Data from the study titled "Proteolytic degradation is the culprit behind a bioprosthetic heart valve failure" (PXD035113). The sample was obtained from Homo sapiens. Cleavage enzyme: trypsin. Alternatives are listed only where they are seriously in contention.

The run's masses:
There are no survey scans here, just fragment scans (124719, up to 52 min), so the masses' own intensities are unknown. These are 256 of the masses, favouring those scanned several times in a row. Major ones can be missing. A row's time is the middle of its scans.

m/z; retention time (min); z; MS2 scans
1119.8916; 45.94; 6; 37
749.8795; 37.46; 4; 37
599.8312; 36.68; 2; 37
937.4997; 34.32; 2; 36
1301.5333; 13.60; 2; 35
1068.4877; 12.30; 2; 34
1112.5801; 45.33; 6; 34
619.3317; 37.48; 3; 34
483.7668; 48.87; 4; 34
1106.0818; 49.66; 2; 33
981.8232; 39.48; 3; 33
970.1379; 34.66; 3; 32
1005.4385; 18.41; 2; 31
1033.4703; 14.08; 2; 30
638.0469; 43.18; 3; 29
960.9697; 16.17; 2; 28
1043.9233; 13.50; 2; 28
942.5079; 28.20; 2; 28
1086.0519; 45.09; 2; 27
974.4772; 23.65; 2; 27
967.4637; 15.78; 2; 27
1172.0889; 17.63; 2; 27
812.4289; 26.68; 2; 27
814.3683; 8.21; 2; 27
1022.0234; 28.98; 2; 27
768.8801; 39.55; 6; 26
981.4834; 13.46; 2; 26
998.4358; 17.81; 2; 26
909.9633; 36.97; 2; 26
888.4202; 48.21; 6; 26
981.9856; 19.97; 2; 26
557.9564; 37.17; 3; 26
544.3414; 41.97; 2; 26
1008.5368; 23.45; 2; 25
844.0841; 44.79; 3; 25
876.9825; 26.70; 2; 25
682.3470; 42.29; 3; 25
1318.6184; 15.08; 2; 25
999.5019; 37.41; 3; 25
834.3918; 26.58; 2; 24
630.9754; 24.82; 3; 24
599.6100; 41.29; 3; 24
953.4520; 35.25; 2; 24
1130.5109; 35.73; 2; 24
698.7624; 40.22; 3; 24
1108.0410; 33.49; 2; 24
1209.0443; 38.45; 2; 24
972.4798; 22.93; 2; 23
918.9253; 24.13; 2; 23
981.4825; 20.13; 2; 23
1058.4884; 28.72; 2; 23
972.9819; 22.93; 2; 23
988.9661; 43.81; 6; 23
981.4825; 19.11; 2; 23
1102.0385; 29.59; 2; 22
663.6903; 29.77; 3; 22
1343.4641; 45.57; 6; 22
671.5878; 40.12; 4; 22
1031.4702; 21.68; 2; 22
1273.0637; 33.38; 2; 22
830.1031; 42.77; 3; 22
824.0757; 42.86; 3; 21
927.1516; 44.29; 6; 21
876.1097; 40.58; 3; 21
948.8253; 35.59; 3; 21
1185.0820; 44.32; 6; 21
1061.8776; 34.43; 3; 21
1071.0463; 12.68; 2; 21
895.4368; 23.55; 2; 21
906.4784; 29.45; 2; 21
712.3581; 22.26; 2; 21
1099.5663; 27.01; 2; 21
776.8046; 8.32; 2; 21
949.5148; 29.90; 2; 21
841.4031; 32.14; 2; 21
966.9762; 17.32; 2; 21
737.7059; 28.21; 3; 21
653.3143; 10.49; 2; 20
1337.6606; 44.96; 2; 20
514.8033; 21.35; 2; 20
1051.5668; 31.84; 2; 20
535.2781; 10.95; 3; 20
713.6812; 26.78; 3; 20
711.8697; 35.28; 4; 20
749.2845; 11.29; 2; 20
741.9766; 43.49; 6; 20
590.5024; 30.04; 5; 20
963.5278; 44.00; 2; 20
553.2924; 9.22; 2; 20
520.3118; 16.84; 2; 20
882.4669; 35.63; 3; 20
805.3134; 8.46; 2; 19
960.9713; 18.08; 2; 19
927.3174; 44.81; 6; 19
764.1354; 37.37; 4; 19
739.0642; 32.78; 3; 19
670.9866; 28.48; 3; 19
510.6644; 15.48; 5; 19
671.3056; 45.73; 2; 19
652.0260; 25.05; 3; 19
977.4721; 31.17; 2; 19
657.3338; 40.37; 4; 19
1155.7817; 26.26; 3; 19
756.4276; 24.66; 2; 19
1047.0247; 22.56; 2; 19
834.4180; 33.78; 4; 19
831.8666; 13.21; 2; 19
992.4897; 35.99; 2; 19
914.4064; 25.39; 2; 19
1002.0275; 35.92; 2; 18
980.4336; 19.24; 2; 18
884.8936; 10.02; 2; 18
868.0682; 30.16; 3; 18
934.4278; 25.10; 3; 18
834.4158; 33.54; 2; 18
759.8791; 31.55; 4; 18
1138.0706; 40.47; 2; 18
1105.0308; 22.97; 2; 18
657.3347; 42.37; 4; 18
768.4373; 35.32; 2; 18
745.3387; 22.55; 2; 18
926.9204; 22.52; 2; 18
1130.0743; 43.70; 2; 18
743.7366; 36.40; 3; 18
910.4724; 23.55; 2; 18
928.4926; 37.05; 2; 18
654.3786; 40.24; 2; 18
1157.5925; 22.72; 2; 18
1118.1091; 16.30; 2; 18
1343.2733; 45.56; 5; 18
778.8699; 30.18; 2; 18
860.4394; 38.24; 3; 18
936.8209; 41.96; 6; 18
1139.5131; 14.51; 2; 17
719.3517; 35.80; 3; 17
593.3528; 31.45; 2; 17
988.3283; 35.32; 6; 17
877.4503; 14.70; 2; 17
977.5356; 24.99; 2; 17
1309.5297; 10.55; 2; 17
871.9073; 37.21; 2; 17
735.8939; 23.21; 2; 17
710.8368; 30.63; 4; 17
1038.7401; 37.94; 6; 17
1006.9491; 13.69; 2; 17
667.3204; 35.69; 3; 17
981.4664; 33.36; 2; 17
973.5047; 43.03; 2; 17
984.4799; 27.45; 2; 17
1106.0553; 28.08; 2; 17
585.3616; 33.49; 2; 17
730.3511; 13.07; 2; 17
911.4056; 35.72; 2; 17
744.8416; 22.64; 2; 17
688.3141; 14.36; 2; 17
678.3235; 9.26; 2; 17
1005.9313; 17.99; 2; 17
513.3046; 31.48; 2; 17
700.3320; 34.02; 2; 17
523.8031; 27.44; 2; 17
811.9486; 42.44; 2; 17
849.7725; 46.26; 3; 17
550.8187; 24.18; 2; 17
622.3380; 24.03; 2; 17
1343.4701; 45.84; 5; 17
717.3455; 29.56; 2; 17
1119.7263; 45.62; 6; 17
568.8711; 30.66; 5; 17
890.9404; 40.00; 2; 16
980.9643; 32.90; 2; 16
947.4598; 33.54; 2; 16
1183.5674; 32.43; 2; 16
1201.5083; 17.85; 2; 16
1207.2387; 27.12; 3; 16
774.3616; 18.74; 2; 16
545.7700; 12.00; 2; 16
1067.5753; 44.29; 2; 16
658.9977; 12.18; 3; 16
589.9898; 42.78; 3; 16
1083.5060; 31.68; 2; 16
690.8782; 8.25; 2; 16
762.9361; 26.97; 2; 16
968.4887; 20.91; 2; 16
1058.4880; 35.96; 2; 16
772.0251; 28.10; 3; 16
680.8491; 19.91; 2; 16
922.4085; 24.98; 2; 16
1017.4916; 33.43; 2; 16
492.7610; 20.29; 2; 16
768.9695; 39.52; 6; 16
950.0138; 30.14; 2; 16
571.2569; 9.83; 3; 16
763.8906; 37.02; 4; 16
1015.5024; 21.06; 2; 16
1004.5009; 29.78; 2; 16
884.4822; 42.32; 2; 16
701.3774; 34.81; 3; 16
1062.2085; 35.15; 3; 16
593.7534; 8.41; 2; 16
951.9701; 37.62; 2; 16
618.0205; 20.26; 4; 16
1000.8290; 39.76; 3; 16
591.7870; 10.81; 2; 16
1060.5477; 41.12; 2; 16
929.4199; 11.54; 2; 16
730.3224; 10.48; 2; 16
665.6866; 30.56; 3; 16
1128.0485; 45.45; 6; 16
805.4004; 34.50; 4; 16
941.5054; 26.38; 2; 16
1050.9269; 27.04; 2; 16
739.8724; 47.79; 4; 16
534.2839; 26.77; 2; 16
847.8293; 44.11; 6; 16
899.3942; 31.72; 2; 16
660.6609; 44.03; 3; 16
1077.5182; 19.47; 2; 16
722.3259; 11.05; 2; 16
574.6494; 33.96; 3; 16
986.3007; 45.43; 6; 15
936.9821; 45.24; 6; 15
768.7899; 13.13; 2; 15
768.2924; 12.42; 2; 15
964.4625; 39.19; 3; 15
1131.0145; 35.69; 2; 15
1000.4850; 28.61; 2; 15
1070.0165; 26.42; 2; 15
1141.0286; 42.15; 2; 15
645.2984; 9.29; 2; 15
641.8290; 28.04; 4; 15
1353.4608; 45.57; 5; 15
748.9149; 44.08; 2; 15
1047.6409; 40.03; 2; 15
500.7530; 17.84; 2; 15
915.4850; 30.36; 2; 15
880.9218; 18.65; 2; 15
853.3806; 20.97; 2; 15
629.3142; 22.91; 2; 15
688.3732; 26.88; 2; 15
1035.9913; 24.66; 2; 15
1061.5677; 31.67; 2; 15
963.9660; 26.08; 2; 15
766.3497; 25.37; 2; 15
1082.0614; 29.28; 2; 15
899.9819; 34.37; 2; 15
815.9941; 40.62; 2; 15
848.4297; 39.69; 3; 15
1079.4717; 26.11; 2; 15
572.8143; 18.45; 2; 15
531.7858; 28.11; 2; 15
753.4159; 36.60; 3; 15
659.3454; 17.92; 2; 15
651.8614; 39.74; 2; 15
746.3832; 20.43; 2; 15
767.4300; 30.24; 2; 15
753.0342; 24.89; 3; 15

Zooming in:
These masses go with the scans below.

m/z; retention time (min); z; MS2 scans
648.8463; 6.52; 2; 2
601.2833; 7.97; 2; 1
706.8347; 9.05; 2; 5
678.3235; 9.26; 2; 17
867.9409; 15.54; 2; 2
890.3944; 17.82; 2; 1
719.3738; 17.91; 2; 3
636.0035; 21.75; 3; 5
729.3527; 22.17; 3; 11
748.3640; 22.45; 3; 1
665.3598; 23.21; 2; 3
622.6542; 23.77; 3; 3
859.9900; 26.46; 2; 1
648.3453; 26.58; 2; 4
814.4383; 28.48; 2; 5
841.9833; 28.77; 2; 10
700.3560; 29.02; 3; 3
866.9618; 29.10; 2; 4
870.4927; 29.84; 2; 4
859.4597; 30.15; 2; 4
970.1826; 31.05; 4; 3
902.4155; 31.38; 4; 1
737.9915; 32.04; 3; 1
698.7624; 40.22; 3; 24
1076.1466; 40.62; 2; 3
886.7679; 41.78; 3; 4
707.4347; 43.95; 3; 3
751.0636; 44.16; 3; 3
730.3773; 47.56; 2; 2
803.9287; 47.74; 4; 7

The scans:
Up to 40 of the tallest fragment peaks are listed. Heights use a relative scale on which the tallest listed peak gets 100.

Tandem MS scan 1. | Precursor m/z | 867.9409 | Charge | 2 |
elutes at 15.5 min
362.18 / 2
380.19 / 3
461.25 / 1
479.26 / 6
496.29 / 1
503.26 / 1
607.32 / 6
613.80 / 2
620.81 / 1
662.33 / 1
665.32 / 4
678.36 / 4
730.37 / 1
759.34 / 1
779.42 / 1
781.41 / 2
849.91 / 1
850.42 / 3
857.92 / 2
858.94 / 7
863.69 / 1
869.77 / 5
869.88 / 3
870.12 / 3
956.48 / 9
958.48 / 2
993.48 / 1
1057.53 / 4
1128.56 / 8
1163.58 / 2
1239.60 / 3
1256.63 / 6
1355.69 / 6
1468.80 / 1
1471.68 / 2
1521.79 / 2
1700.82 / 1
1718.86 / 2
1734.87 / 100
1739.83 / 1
Fragment matches: 362.18: b3-H2O, 380.19: b3, 461.25: b4-H2O, 479.26: b4, 503.26: y4, 607.32: b5, 678.36: b6, 730.37: y6, 858.94: p-H2O++, 956.48: y8, 1057.53: y9, 1128.56: y10, 1239.60: y11-NH3, 1256.63: y11, 1355.69: y12, 1468.80: y13, 1734.87: p
First choice: EHLVQATPENLQEAR
Est. probability: 99%
Competing matches: none found

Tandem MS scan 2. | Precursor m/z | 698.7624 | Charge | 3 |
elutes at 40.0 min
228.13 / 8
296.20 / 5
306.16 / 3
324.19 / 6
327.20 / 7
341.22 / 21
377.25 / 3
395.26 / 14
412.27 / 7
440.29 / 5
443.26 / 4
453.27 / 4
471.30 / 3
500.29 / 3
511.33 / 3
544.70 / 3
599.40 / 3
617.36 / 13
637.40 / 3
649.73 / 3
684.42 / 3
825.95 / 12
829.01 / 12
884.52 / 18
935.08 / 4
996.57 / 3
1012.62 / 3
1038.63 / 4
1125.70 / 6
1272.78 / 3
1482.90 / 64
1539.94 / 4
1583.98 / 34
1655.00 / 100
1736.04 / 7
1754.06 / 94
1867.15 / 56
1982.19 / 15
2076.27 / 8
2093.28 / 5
Fragment matches: 228.13: b2, 324.19: b3-NH3, 341.22: b3, 440.29: b4, 471.30: int. PLFL, 511.33: b5, 599.40: int. PLFLK, 617.36: y5, 884.52: y8, 1012.62: y9, 1125.70: y10, 1272.78: y11, 1482.90: y13, 1655.00: y15, 1736.04: y16-H2O, 1754.06: y16, 1867.15: y17
First choice: LNLVATPLFLKPGIPYPIK
Est. probability: 99%
Competing matches: none found

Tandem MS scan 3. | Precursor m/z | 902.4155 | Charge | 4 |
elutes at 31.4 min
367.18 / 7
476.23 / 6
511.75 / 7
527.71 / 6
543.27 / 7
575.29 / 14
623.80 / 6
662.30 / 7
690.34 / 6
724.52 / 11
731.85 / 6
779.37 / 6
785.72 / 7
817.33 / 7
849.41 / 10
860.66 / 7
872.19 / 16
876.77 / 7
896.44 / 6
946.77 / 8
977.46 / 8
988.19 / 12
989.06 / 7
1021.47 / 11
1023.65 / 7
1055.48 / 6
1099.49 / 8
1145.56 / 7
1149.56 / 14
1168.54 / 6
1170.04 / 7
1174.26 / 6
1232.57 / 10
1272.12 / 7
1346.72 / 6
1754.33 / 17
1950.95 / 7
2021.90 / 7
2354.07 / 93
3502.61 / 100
Fragment matches: none made
First choice: not identified

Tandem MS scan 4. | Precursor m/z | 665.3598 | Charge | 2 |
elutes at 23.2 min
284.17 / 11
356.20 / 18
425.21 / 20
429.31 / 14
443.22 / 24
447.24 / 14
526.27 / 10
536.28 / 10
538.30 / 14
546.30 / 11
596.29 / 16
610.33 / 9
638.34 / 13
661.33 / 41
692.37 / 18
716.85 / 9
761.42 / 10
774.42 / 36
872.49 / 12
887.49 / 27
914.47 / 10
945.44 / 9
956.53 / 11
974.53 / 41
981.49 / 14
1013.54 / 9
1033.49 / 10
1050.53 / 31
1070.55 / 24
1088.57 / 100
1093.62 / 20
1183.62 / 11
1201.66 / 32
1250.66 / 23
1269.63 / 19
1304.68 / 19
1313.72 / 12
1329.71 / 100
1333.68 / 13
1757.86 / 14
Fragment matches: 284.17: y2, 356.20: b3, 425.21: b4-H2O, 443.22: b4, 447.24: y3, 536.28: y9-NH3++, 538.30: b5-H2O, 546.30: y4, 661.33: y5, 774.42: y6, 887.49: y7, 956.53: y8-H2O, 974.53: y8, 1070.55: y9-H2O, 1088.57: y9, 1183.62: b10, 1201.66: y10
First choice: (cam)-ALNSIIDVYHK
Est. probability: 90%
Competing matches: none found

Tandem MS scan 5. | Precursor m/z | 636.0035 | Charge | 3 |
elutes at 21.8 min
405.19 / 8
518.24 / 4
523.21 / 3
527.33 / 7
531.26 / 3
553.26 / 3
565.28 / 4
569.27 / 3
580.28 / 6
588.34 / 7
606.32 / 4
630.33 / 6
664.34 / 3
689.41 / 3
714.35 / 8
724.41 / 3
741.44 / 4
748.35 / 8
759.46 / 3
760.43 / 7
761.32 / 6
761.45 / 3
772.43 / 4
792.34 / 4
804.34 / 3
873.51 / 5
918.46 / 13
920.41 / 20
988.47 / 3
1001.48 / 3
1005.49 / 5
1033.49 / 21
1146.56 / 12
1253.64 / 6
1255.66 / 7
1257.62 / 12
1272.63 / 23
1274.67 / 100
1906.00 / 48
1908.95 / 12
Fragment matches: 523.21: b5, 565.28: b11-NH3++, 588.34: y5, 630.33: p-NH3+++, 689.41: y6, 760.43: y7, 792.34: b8, 873.51: y8, 920.41: b9, 1005.49: a10, 1033.49: b10, 1146.56: b11, 1906.00: p
First choice: AGPHC(cam)PTAQLIATLKN(deam)GR
Est. probability: 80%
Competing matches: none found

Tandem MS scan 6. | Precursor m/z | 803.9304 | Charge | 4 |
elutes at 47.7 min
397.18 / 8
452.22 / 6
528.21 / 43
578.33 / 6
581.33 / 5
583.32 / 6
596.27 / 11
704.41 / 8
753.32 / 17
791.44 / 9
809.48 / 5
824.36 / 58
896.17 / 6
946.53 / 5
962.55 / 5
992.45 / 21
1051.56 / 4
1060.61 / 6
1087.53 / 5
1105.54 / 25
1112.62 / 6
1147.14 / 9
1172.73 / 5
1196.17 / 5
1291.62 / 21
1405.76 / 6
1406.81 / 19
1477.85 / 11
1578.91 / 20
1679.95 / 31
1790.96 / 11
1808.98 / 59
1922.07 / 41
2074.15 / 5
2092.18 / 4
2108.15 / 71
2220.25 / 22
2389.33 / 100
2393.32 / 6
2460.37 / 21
Fragment matches: 452.22: y4-H2O, 528.21: b5, 578.33: int. PQAPAL, 583.32: y5, 753.32: b7, 809.48: y7, 824.36: b8, 946.53: y8, 992.45: b10, 1087.53: b11-H2O, 1105.54: b11, 1172.73: y10, 1291.62: b12, 1406.81: y12, 1477.85: y13, 1578.91: y14, 1679.95: y15, 1790.96: y16-H2O, 1808.98: y16, 1922.07: y17, 2108.15: y18, 2389.33: y21, 2460.37: y22
First choice: PSDPMPQAPALWIETTAYALLHLLLHEGK
Est. probability: 99%
Competing matches: none found

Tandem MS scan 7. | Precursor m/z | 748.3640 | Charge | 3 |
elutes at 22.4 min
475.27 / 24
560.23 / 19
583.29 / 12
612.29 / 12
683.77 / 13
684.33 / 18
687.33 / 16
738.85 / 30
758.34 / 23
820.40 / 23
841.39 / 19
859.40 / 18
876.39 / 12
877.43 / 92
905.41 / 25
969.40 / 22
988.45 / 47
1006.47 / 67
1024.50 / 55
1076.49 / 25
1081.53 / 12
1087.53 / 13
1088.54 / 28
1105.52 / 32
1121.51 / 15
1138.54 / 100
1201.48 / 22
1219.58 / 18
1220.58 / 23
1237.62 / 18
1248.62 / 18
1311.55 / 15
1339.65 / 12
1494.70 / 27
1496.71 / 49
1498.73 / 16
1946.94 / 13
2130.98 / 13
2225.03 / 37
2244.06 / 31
Fragment matches: 758.34: b6, 820.40: y7, 876.39: b15-NH3++, 877.43: y8, 905.41: b7, 988.45: b8-H2O, 1006.47: b8, 1024.50: y9, 1087.53: b9-H2O, 1105.52: b9, 1121.51: y10-NH3, 1138.54: y10, 1219.58: b10, 1220.58: y11-NH3, 1237.62: y11
First choice: LYH(cam)SEAFTVNFGDTEEAKK
Est. probability: 25%
Competing matches: LYHSE(cam)AFTVNFGDTEEAKK - 10%; (cam)-LYHSEAFTVNFGDTEEAKK - 5%

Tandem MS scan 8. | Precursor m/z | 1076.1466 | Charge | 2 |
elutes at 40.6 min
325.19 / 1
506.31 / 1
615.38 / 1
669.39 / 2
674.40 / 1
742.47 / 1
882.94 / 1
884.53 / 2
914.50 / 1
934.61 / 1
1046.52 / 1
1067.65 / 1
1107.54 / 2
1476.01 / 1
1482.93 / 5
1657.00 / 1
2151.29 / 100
Fragment matches: 669.39: b6, 674.40: b12-NH3++, 884.53: y8, 1067.65: p-NH3++, 1482.93: y13, 2151.29: p
First choice: (cam)-LNLVATPLFLKPGIPYPIK
Est. probability: 35%
Competing matches: none found

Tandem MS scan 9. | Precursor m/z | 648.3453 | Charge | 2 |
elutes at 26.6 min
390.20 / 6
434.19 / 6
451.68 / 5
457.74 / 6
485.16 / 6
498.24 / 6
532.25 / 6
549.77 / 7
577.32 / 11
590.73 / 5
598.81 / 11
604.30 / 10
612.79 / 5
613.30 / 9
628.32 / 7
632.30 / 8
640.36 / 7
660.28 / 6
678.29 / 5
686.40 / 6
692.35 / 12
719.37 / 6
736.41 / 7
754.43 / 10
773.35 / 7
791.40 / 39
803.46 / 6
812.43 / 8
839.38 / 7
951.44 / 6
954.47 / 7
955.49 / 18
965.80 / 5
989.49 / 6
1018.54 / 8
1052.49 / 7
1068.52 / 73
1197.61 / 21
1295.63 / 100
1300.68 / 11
Fragment matches: 577.32: y4, 598.81: y9++, 692.35: y5, 719.37: b6, 791.40: y6, 954.47: y7, 1018.54: b8, 1068.52: y8
First choice: VKNYVDWIMK
Est. probability: 99%
Competing matches: none found

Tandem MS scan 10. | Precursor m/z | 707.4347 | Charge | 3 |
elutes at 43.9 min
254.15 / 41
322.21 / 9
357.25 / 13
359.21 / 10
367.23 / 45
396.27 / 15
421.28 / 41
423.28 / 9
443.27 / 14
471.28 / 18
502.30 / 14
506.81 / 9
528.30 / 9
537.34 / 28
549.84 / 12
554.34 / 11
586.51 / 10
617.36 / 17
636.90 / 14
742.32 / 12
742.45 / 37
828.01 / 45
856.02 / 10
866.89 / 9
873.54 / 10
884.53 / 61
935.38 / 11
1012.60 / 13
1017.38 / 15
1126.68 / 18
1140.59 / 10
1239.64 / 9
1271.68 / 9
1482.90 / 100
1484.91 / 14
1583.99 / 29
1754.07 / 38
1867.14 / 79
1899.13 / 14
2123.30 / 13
Compared with scan 2, this peptide measures about 26.02 Da heavier. Recurring here: that scan's y5, y8, y13, y16 and y17. Moved by the same mass: that scan's b2 to 254.15, b3 to 367.23, b5 to 537.34.
Fragment matches: 254.15: b2, 357.25: y3, 367.23: b3, 506.81: y9++, 537.34: b5, 617.36: y5, 636.90: y11++, 828.01: y15++, 884.53: y8, 1482.90: y13, 1754.07: y16, 1867.14: y17
First choice: (+26)-LNLVATPLFLKPGIPYPIK
Est. probability: 85%
Competing matches: none found

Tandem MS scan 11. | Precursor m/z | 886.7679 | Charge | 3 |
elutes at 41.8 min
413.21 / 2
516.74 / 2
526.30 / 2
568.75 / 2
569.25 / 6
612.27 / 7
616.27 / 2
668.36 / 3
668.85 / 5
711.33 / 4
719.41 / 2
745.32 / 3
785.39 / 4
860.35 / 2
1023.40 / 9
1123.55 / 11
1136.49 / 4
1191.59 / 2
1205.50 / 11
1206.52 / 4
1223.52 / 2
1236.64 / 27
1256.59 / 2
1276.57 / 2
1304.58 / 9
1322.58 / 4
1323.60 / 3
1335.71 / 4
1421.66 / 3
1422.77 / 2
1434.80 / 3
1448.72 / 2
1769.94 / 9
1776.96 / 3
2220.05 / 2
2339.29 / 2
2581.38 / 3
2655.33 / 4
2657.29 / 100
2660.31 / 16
Fragment matches: none made
First choice: no confident match

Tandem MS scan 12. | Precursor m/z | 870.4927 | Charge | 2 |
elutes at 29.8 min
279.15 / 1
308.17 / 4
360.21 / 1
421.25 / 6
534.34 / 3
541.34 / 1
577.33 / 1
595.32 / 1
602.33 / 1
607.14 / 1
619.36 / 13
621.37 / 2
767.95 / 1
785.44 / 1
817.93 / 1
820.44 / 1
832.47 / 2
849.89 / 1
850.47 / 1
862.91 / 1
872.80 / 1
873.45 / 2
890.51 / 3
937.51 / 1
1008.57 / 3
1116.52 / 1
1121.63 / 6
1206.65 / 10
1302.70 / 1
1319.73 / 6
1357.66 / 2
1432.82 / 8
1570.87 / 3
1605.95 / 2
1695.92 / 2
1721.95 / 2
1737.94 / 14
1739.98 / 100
Fragment matches: 308.17: b2, 421.25: b3, 534.34: b4, 595.32: y11-NH3++, 602.33: y5-NH3, 619.36: y5, 621.37: b5, 785.44: y14++, 832.47: b7-H2O, 850.47: b7, 890.51: y8, 937.51: b8, 1008.57: b9, 1121.63: b10, 1206.65: y11, 1302.70: y12-NH3, 1319.73: y12, 1432.82: y13, 1739.98: p
First choice: (cam)-IHLISTQSAIPYALR
Est. probability: 65%
Competing matches: IH(cam)LISTQSAIPYALR - 5%

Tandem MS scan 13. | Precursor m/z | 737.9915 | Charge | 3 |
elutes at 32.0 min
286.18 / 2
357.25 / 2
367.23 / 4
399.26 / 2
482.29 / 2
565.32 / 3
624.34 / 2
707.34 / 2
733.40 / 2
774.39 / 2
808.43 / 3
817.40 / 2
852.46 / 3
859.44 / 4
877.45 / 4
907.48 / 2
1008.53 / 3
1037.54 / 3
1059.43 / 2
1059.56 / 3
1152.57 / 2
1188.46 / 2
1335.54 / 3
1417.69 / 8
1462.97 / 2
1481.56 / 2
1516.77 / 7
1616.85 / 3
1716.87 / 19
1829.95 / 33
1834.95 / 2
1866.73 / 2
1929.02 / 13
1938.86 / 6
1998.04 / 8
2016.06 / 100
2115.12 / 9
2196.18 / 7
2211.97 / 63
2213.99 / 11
Fragment matches: 707.34: y6, 774.39: y13++, 859.44: y8-H2O, 877.45: y8, 1335.54: b10, 1938.86: y16, 2211.97: p
First choice: C(cam)LC(cam)AC(cam)PFKFEGIAC(cam)EISK, carrying a sodium ion in place of a proton (+21.982 Da) at an undetermined site
Est. probability: 40%
Competing matches: none found

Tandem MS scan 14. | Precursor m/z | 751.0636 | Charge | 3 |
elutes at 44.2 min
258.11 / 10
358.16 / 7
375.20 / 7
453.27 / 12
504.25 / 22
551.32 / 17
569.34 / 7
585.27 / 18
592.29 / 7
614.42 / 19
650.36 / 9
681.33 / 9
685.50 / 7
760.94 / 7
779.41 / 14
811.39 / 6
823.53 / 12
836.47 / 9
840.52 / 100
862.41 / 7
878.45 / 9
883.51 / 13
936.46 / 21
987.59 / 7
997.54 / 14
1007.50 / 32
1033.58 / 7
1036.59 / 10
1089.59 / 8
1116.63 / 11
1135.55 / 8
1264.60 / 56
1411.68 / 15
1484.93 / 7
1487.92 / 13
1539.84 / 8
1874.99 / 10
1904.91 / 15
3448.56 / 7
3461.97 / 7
Fragment matches: 504.25: b9++, 585.27: b5, 614.42: y5, 840.52: y7, 883.51: y15++, 936.46: b8, 987.59: y8, 1007.50: b9, 1116.63: y9, 1135.55: b10, 1264.60: b11, 1411.68: b12
First choice: C(cam)TIQ(-nh3)VTHLAQEFPEIIIQK
Est. probability: 40%
Competing matches: none found

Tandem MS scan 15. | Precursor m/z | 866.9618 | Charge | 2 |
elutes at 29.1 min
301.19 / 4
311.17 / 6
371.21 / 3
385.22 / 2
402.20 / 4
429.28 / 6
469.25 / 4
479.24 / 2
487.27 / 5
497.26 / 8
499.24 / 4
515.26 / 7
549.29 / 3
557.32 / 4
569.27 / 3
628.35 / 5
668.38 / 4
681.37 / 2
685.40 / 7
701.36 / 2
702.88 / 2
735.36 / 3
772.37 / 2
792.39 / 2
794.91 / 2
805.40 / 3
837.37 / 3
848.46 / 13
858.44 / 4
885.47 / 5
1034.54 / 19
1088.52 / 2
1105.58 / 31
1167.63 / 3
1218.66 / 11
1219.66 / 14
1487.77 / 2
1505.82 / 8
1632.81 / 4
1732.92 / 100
Fragment matches: 301.19: y3, 311.17: b3-H2O, 371.21: int. WLA, 429.28: y4, 487.27: a4, 497.26: b4-H2O, 515.26: b4, 628.35: b5, 668.38: y6-NH3, 681.37: b6-H2O, 685.40: y6, 702.88: y11++, 848.46: y7, 858.44: p-NH3++, 885.47: b7, 1034.54: y8, 1105.58: y9, 1218.66: y10, 1219.66: y10 iso1, 1487.77: y12-H2O, 1505.82: y12, 1732.92: p
First choice: INTWLAWYQQKPGK
Est. probability: 99%
Competing matches: none found

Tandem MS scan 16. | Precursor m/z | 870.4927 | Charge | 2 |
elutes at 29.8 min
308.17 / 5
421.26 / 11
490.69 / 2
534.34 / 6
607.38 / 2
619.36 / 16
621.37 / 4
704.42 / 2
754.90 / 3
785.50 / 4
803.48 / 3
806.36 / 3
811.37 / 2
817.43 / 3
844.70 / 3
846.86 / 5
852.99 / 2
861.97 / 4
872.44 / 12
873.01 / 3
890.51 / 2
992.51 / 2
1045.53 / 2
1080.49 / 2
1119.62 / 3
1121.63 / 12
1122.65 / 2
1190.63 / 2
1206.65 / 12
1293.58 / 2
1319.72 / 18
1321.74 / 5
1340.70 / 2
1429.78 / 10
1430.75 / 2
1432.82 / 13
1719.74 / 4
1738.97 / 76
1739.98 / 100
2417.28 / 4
Fragment matches: 308.17: b2, 421.26: b3, 534.34: b4, 619.36: y5, 621.37: b5, 704.42: b6-H2O, 803.48: y7, 861.97: p-NH3++, 890.51: y8, 1119.62: y10, 1121.63: b10, 1206.65: y11, 1319.72: y12, 1432.82: y13, 1739.98: p
First choice: IH(cam)LISTQSAIPYALR
Est. probability: 35%
Competing matches: (cam)-IHLISTQSAIPYALR - 35%

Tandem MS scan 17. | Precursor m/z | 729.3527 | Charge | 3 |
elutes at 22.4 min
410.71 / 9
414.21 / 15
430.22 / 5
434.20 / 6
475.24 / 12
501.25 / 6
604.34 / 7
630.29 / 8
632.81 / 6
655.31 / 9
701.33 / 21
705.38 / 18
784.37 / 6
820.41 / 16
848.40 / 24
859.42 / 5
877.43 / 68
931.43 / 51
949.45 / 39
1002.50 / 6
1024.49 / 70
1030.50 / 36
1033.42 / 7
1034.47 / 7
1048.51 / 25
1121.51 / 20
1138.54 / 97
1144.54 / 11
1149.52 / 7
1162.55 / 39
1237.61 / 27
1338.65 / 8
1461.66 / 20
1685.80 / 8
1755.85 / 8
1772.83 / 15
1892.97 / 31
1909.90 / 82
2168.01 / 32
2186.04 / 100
Fragment matches: 410.71: y7++, 414.21: b3, 430.22: y8-H2O++, 501.25: b4, 604.34: y5, 630.29: b5, 655.31: b11++, 701.33: b6, 705.38: y6, 820.41: y7, 848.40: b7, 859.42: y8-H2O, 877.43: y8, 931.43: b8-H2O, 949.45: b8, 1024.49: y9, 1030.50: b9-H2O, 1048.51: b9, 1121.51: y10-NH3, 1138.54: y10, 1144.54: b10-H2O, 1162.55: b10, 1237.61: y11, 1338.65: y12, 1685.80: y15, 1772.83: y16, 1909.90: y17, 2186.04: p
First choice: LYHSEAFTVNFGDTEEAKK
Est. probability: 99%
Competing matches: none found

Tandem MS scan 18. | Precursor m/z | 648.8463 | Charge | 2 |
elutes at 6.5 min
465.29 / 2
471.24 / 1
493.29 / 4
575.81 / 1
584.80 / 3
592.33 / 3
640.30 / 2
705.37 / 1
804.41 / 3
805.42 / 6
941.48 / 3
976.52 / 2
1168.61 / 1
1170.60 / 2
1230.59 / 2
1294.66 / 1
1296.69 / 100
Fragment matches: 471.24: y9++, 493.29: b4, 575.81: b11++, 584.80: y11++, 592.33: y6, 705.37: b6, 804.41: y8, 941.48: y9, 976.52: b9, 1168.61: y11, 1296.69: p
First choice: KQVHPDTGISSK
Est. probability: 99%
Competing matches: none found

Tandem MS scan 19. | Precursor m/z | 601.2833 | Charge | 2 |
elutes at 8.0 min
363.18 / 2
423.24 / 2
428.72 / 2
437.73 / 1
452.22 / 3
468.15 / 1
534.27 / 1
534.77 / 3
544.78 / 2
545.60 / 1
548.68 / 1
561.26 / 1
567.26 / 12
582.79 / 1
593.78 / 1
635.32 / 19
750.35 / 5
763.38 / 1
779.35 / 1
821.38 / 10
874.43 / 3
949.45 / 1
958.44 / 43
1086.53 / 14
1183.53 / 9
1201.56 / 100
Fragment matches: 363.18: b3-H2O, 423.24: y3, 452.22: b4, 534.77: y9-H2O++, 567.26: b5, 635.32: y5, 750.35: y6, 821.38: y7, 958.44: y8, 1086.53: y9, 1201.56: p
First choice: DKHADPDFTR
Est. probability: 99%
Competing matches: none found

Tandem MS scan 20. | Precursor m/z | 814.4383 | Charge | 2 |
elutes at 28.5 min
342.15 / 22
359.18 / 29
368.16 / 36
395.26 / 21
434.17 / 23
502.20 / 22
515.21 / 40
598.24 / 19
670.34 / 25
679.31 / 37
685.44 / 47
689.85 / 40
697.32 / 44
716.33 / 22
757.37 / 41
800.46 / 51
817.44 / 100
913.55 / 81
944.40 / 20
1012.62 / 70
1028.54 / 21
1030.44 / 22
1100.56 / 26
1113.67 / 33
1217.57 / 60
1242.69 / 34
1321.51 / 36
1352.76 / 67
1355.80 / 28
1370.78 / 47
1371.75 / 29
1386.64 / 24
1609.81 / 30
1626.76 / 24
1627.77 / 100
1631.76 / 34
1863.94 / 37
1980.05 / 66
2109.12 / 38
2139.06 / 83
Fragment matches: 368.16: b3-H2O, 515.21: b4, 598.24: b5-H2O, 685.44: y6, 697.32: b6-H2O, 800.46: y7, 913.55: y8, 1012.62: y9, 1113.67: y10, 1242.69: y11, 1352.76: y12-H2O, 1370.78: y12
First choice: EQQETVLDGNLIIR
Est. probability: 99%
Competing matches: none found

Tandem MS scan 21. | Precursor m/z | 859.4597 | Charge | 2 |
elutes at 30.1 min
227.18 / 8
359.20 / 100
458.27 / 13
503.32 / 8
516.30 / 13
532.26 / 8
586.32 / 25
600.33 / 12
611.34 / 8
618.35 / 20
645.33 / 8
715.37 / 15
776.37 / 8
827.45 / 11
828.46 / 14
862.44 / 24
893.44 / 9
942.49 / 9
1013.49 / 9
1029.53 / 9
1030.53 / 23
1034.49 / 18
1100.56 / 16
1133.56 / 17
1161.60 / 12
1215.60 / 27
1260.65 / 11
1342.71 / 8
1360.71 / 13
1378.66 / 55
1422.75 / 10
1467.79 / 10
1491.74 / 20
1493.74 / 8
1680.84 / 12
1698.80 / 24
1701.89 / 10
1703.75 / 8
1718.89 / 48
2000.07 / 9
Fragment matches: 227.18: b2, 503.32: b4, 1161.60: b11, 1215.60: y12, 1378.66: y13, 1491.74: y14
First choice: LLIYGAS(fo)SRATGIPDR
Est. probability: 10%
Competing matches: LLIYGASS(fo)RATGIPDR - 10%; RFKWAIELSGPGGGSR - 10%

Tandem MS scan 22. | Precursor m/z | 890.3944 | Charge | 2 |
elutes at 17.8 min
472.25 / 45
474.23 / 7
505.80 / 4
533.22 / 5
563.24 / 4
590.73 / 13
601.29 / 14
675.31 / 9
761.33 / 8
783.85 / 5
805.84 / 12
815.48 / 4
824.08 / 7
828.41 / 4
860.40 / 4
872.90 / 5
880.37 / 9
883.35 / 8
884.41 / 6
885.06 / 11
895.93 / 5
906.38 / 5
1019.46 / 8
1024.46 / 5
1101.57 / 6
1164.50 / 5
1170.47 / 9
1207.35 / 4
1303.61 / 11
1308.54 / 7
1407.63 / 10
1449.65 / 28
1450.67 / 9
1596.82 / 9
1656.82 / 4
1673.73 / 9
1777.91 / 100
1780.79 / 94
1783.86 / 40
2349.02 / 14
Fragment matches: 472.25: y4, 601.29: y5, 761.33: y6, 906.38: b8, 1019.46: b9, 1308.54: b11, 1449.65: y13
First choice: (cam)-LC(cam)M(ox)GSGLNLC(cam)EPNNK
Est. probability: 35%
Competing matches: none found

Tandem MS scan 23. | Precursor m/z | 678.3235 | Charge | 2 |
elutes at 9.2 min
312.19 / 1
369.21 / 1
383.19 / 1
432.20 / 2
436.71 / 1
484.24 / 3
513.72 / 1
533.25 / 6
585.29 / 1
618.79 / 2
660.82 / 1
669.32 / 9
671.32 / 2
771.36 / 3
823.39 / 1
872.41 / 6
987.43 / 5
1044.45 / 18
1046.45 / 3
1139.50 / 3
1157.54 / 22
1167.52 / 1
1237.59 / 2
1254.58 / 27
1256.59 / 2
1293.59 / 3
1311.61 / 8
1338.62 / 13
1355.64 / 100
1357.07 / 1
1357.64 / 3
Fragment matches: 312.19: b3, 369.21: b4, 383.19: int. PLGD, 432.20: y3, 436.71: y7++, 484.24: b5, 513.72: y9-H2O++, 533.25: y4, 585.29: b6, 618.79: y11-H2O++, 669.32: p-H2O++, 771.36: y6, 823.39: b8, 872.41: y7, 987.43: y8, 1044.45: y9, 1157.54: y10, 1254.58: y11, 1355.64: p
First choice: TPLGDTTHTC(cam)PR
Est. probability: 99%
Competing matches: none found

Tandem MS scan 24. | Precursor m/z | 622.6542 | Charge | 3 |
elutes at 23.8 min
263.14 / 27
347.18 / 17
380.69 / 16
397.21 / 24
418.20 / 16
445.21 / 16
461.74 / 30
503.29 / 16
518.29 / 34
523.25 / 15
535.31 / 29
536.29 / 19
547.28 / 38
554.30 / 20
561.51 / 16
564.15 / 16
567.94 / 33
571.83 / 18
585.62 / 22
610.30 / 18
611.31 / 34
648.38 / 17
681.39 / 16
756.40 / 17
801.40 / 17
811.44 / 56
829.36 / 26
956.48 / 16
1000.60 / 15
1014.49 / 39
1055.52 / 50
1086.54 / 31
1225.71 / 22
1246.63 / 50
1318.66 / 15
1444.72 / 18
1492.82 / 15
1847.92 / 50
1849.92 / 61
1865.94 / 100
Fragment matches: 263.14: y2, 347.18: b3-H2O, 397.21: b7-H2O++, 461.74: y7-H2O++, 535.31: b5, 536.29: y4-H2O, 554.30: y4, 648.38: b6, 811.44: b7, 1055.52: b9, 1444.72: y11
First choice: INHGILYDEEKYKPF
Est. probability: 99%
Competing matches: none found

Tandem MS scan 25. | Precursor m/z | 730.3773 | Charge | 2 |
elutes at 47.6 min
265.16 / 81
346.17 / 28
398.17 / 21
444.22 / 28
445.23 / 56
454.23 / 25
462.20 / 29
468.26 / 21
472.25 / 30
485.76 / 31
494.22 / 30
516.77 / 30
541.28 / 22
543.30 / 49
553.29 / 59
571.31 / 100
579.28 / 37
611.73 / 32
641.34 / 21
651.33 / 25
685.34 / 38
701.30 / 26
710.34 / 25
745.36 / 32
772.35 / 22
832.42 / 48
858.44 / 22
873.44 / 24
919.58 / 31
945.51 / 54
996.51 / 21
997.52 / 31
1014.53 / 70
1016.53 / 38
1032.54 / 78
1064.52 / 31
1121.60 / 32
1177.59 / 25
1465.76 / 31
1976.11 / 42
Fragment matches: 265.16: y2, 398.17: int. SYF, 454.23: b5-H2O, 472.25: b5, 553.29: b6-H2O, 571.31: b6, 832.42: b8, 945.51: b9, 1014.53: b10-H2O, 1032.54: b10, 1177.59: b11-H2O
First choice: AGTELVNFLSYFV
Est. probability: 99%
Competing matches: none found

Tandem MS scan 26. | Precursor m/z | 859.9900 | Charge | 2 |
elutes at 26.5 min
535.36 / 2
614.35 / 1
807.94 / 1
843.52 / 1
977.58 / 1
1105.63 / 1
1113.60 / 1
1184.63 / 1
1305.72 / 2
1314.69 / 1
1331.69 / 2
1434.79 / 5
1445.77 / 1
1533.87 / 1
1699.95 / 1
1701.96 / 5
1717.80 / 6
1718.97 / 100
Fragment matches: 535.36: y4, 614.35: b5, 977.58: y8, 1105.63: y9, 1113.60: b9, 1184.63: b10, 1305.72: y11, 1331.69: b11, 1434.79: y12, 1533.87: y13, 1718.97: p
First choice: K(cam)VESLQEEIAFLKK
Est. probability: 20%
Competing matches: (cam)-KVESLQEEIAFLKK - 20%

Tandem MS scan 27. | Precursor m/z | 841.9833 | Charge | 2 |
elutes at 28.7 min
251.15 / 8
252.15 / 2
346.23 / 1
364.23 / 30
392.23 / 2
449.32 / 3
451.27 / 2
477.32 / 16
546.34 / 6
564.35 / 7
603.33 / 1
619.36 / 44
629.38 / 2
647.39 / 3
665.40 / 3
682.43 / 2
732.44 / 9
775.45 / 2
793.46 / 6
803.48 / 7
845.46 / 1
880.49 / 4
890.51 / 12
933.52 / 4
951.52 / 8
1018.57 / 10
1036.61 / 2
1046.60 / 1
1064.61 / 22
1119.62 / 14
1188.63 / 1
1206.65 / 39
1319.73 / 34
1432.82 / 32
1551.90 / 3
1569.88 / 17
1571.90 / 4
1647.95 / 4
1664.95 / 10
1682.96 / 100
Fragment matches: 251.15: b2, 346.23: b3-H2O, 364.23: b3, 449.32: a4, 477.32: b4, 546.34: b5-H2O, 564.35: b5, 619.36: y5, 647.39: b6-H2O, 665.40: b6, 732.44: y6, 775.45: b7-H2O, 793.46: b7, 803.48: y7, 880.49: b8, 890.51: y8, 933.52: b9-H2O, 951.52: b9, 1018.57: y9, 1036.61: a10, 1046.60: b10-H2O, 1064.61: b10, 1119.62: y10, 1188.63: y11-H2O, 1206.65: y11, 1319.73: y12, 1432.82: y13, 1569.88: y14, 1682.96: p
First choice: IHLISTQSAIPYALR
Est. probability: 99%
Competing matches: none found

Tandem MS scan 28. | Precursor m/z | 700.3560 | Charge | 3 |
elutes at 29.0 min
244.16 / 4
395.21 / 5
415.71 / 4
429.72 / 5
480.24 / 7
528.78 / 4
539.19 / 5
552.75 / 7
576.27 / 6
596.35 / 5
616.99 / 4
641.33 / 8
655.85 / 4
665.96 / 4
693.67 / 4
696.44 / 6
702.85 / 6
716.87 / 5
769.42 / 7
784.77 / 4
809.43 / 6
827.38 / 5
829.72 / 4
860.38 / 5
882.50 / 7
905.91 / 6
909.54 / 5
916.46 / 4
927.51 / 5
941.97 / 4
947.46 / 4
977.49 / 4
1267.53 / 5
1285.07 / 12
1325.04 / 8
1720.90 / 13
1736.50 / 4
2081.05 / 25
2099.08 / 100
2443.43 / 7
Fragment matches: 429.72: b8++, 480.24: b9++, 616.99: y16+++, 641.33: y5, 769.42: y6, 882.50: y7, 916.46: y16-NH3++, 1720.90: y15
First choice: (ac)-AHQTGIHATEELKEFFAK
Est. probability: 90%
Competing matches: none found

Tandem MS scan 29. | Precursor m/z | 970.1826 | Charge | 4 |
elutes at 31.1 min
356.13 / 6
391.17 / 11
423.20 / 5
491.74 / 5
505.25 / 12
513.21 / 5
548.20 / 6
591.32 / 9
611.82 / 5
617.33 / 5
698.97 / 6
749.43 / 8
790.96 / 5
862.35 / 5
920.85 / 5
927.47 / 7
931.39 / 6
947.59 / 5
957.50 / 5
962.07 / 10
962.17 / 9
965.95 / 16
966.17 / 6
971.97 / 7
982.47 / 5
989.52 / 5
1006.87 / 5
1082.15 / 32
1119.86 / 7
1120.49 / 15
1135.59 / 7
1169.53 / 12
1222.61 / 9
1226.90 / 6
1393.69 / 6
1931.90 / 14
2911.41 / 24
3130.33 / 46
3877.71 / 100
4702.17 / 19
Fragment matches: 491.74: y10++, 617.33: b6-H2O, 982.47: y10, 1222.61: b11, 3130.33: y28, 3877.71: p
First choice: LSSSFIITQNMFC(cam)AGYDTKQEDAC(cam)QGDSGGPHVTR
Est. probability: 60%
Competing matches: none found

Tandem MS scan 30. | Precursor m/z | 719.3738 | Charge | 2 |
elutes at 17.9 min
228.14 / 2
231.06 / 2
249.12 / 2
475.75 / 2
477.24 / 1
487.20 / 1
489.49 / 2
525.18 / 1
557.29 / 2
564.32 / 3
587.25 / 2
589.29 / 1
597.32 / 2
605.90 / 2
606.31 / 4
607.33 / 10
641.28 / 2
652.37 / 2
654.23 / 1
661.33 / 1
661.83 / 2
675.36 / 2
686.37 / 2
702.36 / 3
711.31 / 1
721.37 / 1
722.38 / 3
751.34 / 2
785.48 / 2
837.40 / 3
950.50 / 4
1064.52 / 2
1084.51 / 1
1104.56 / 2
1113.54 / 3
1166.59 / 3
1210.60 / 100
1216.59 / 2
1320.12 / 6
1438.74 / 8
Fragment matches: 228.14: b2, 231.06: int. DD, 475.75: y7++, 557.29: y8++, 661.33: y10-NH3++, 722.38: y5, 837.40: y6, 950.50: y7, 1113.54: y8, 1210.60: y9
First choice: VQPYLDDFQK(cam)K
Est. probability: 35%
Competing matches: VQPYLDD(cam)FQKK - 20%

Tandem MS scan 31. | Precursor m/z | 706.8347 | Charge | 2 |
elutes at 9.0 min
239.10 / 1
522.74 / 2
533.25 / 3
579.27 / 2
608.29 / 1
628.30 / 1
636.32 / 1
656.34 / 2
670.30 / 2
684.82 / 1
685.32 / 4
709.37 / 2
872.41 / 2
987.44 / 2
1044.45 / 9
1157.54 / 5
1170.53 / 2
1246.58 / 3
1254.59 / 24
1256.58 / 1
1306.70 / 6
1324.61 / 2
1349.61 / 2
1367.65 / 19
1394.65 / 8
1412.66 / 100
Fragment matches: none made
First choice: unknown

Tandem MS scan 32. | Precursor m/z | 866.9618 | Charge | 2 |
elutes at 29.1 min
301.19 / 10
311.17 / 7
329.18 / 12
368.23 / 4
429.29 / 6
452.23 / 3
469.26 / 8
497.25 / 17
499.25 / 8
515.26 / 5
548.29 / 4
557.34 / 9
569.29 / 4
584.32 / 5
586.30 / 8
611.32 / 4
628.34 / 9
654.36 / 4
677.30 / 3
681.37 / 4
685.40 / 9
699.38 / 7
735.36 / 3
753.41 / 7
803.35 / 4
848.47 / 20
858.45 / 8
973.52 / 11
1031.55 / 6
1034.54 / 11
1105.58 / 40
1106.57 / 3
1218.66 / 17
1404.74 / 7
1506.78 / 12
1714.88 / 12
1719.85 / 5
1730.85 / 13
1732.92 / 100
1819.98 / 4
Same precursor as scan 15 and at about the same time. Recurring here: scan 15's b5, y3, y4, y6, y7, y8, y9 and y10.
Fragment matches: 301.19: y3, 311.17: b3-H2O, 329.18: b3, 429.29: y4, 497.25: b4-H2O, 515.26: b4, 557.34: y5, 611.32: b5-NH3, 628.34: b5, 681.37: b6-H2O, 685.40: y6, 699.38: b6, 753.41: y12++, 848.47: y7, 858.45: p-NH3++, 1034.54: y8, 1105.58: y9, 1218.66: y10, 1404.74: y11, 1732.92: p
First choice: INTWLAWYQQKPGK
Est. probability: 99%
Competing matches: none found

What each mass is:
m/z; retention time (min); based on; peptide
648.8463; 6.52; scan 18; KQVHPDTGISSK
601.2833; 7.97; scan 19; DKHADPDFTR
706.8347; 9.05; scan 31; unlabelled
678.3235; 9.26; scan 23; TPLGDTTHTC(cam)PR
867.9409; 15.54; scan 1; EHLVQATPENLQEAR
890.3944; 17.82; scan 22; (cam)-LC(cam)M(ox)GSGLNLC(cam)EPNNK (only a guess)
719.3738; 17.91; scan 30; VQPYLDDFQK(cam)K (only a guess)
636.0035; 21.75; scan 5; AGPHC(cam)PTAQLIATLKN(deam)GR (uncertain)
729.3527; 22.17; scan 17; LYHSEAFTVNFGDTEEAKK
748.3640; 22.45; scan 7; LYH(cam)SEAFTVNFGDTEEAKK (only a guess)
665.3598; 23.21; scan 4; (cam)-ALNSIIDVYHK
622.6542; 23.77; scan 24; INHGILYDEEKYKPF
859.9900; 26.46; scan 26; K(cam)VESLQEEIAFLKK (only a guess)
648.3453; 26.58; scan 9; VKNYVDWIMK
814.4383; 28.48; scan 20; EQQETVLDGNLIIR
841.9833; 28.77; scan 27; IHLISTQSAIPYALR
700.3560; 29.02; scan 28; (ac)-AHQTGIHATEELKEFFAK
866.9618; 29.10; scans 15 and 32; INTWLAWYQQKPGK
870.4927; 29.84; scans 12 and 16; (cam)-IHLISTQSAIPYALR (uncertain)
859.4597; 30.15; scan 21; LLIYGAS(fo)SRATGIPDR (only a guess)
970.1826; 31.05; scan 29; LSSSFIITQNMFC(cam)AGYDTKQEDAC(cam)QGDSGGPHVTR (uncertain)
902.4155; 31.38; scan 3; unlabelled
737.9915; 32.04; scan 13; C(cam)LC(cam)AC(cam)PFKFEGIAC(cam)EISK with a sodium ion in place of a proton (+21.982 Da); the site is not settled (only a guess)
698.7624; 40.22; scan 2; LNLVATPLFLKPGIPYPIK
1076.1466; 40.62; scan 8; (cam)-LNLVATPLFLKPGIPYPIK (only a guess)
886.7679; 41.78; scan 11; unlabelled
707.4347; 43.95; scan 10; (+26)-LNLVATPLFLKPGIPYPIK
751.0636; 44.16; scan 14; C(cam)TIQ(-nh3)VTHLAQEFPEIIIQK (only a guess)
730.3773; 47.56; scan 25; AGTELVNFLSYFV
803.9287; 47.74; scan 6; PSDPMPQAPALWIETTAYALLHLLLHEGK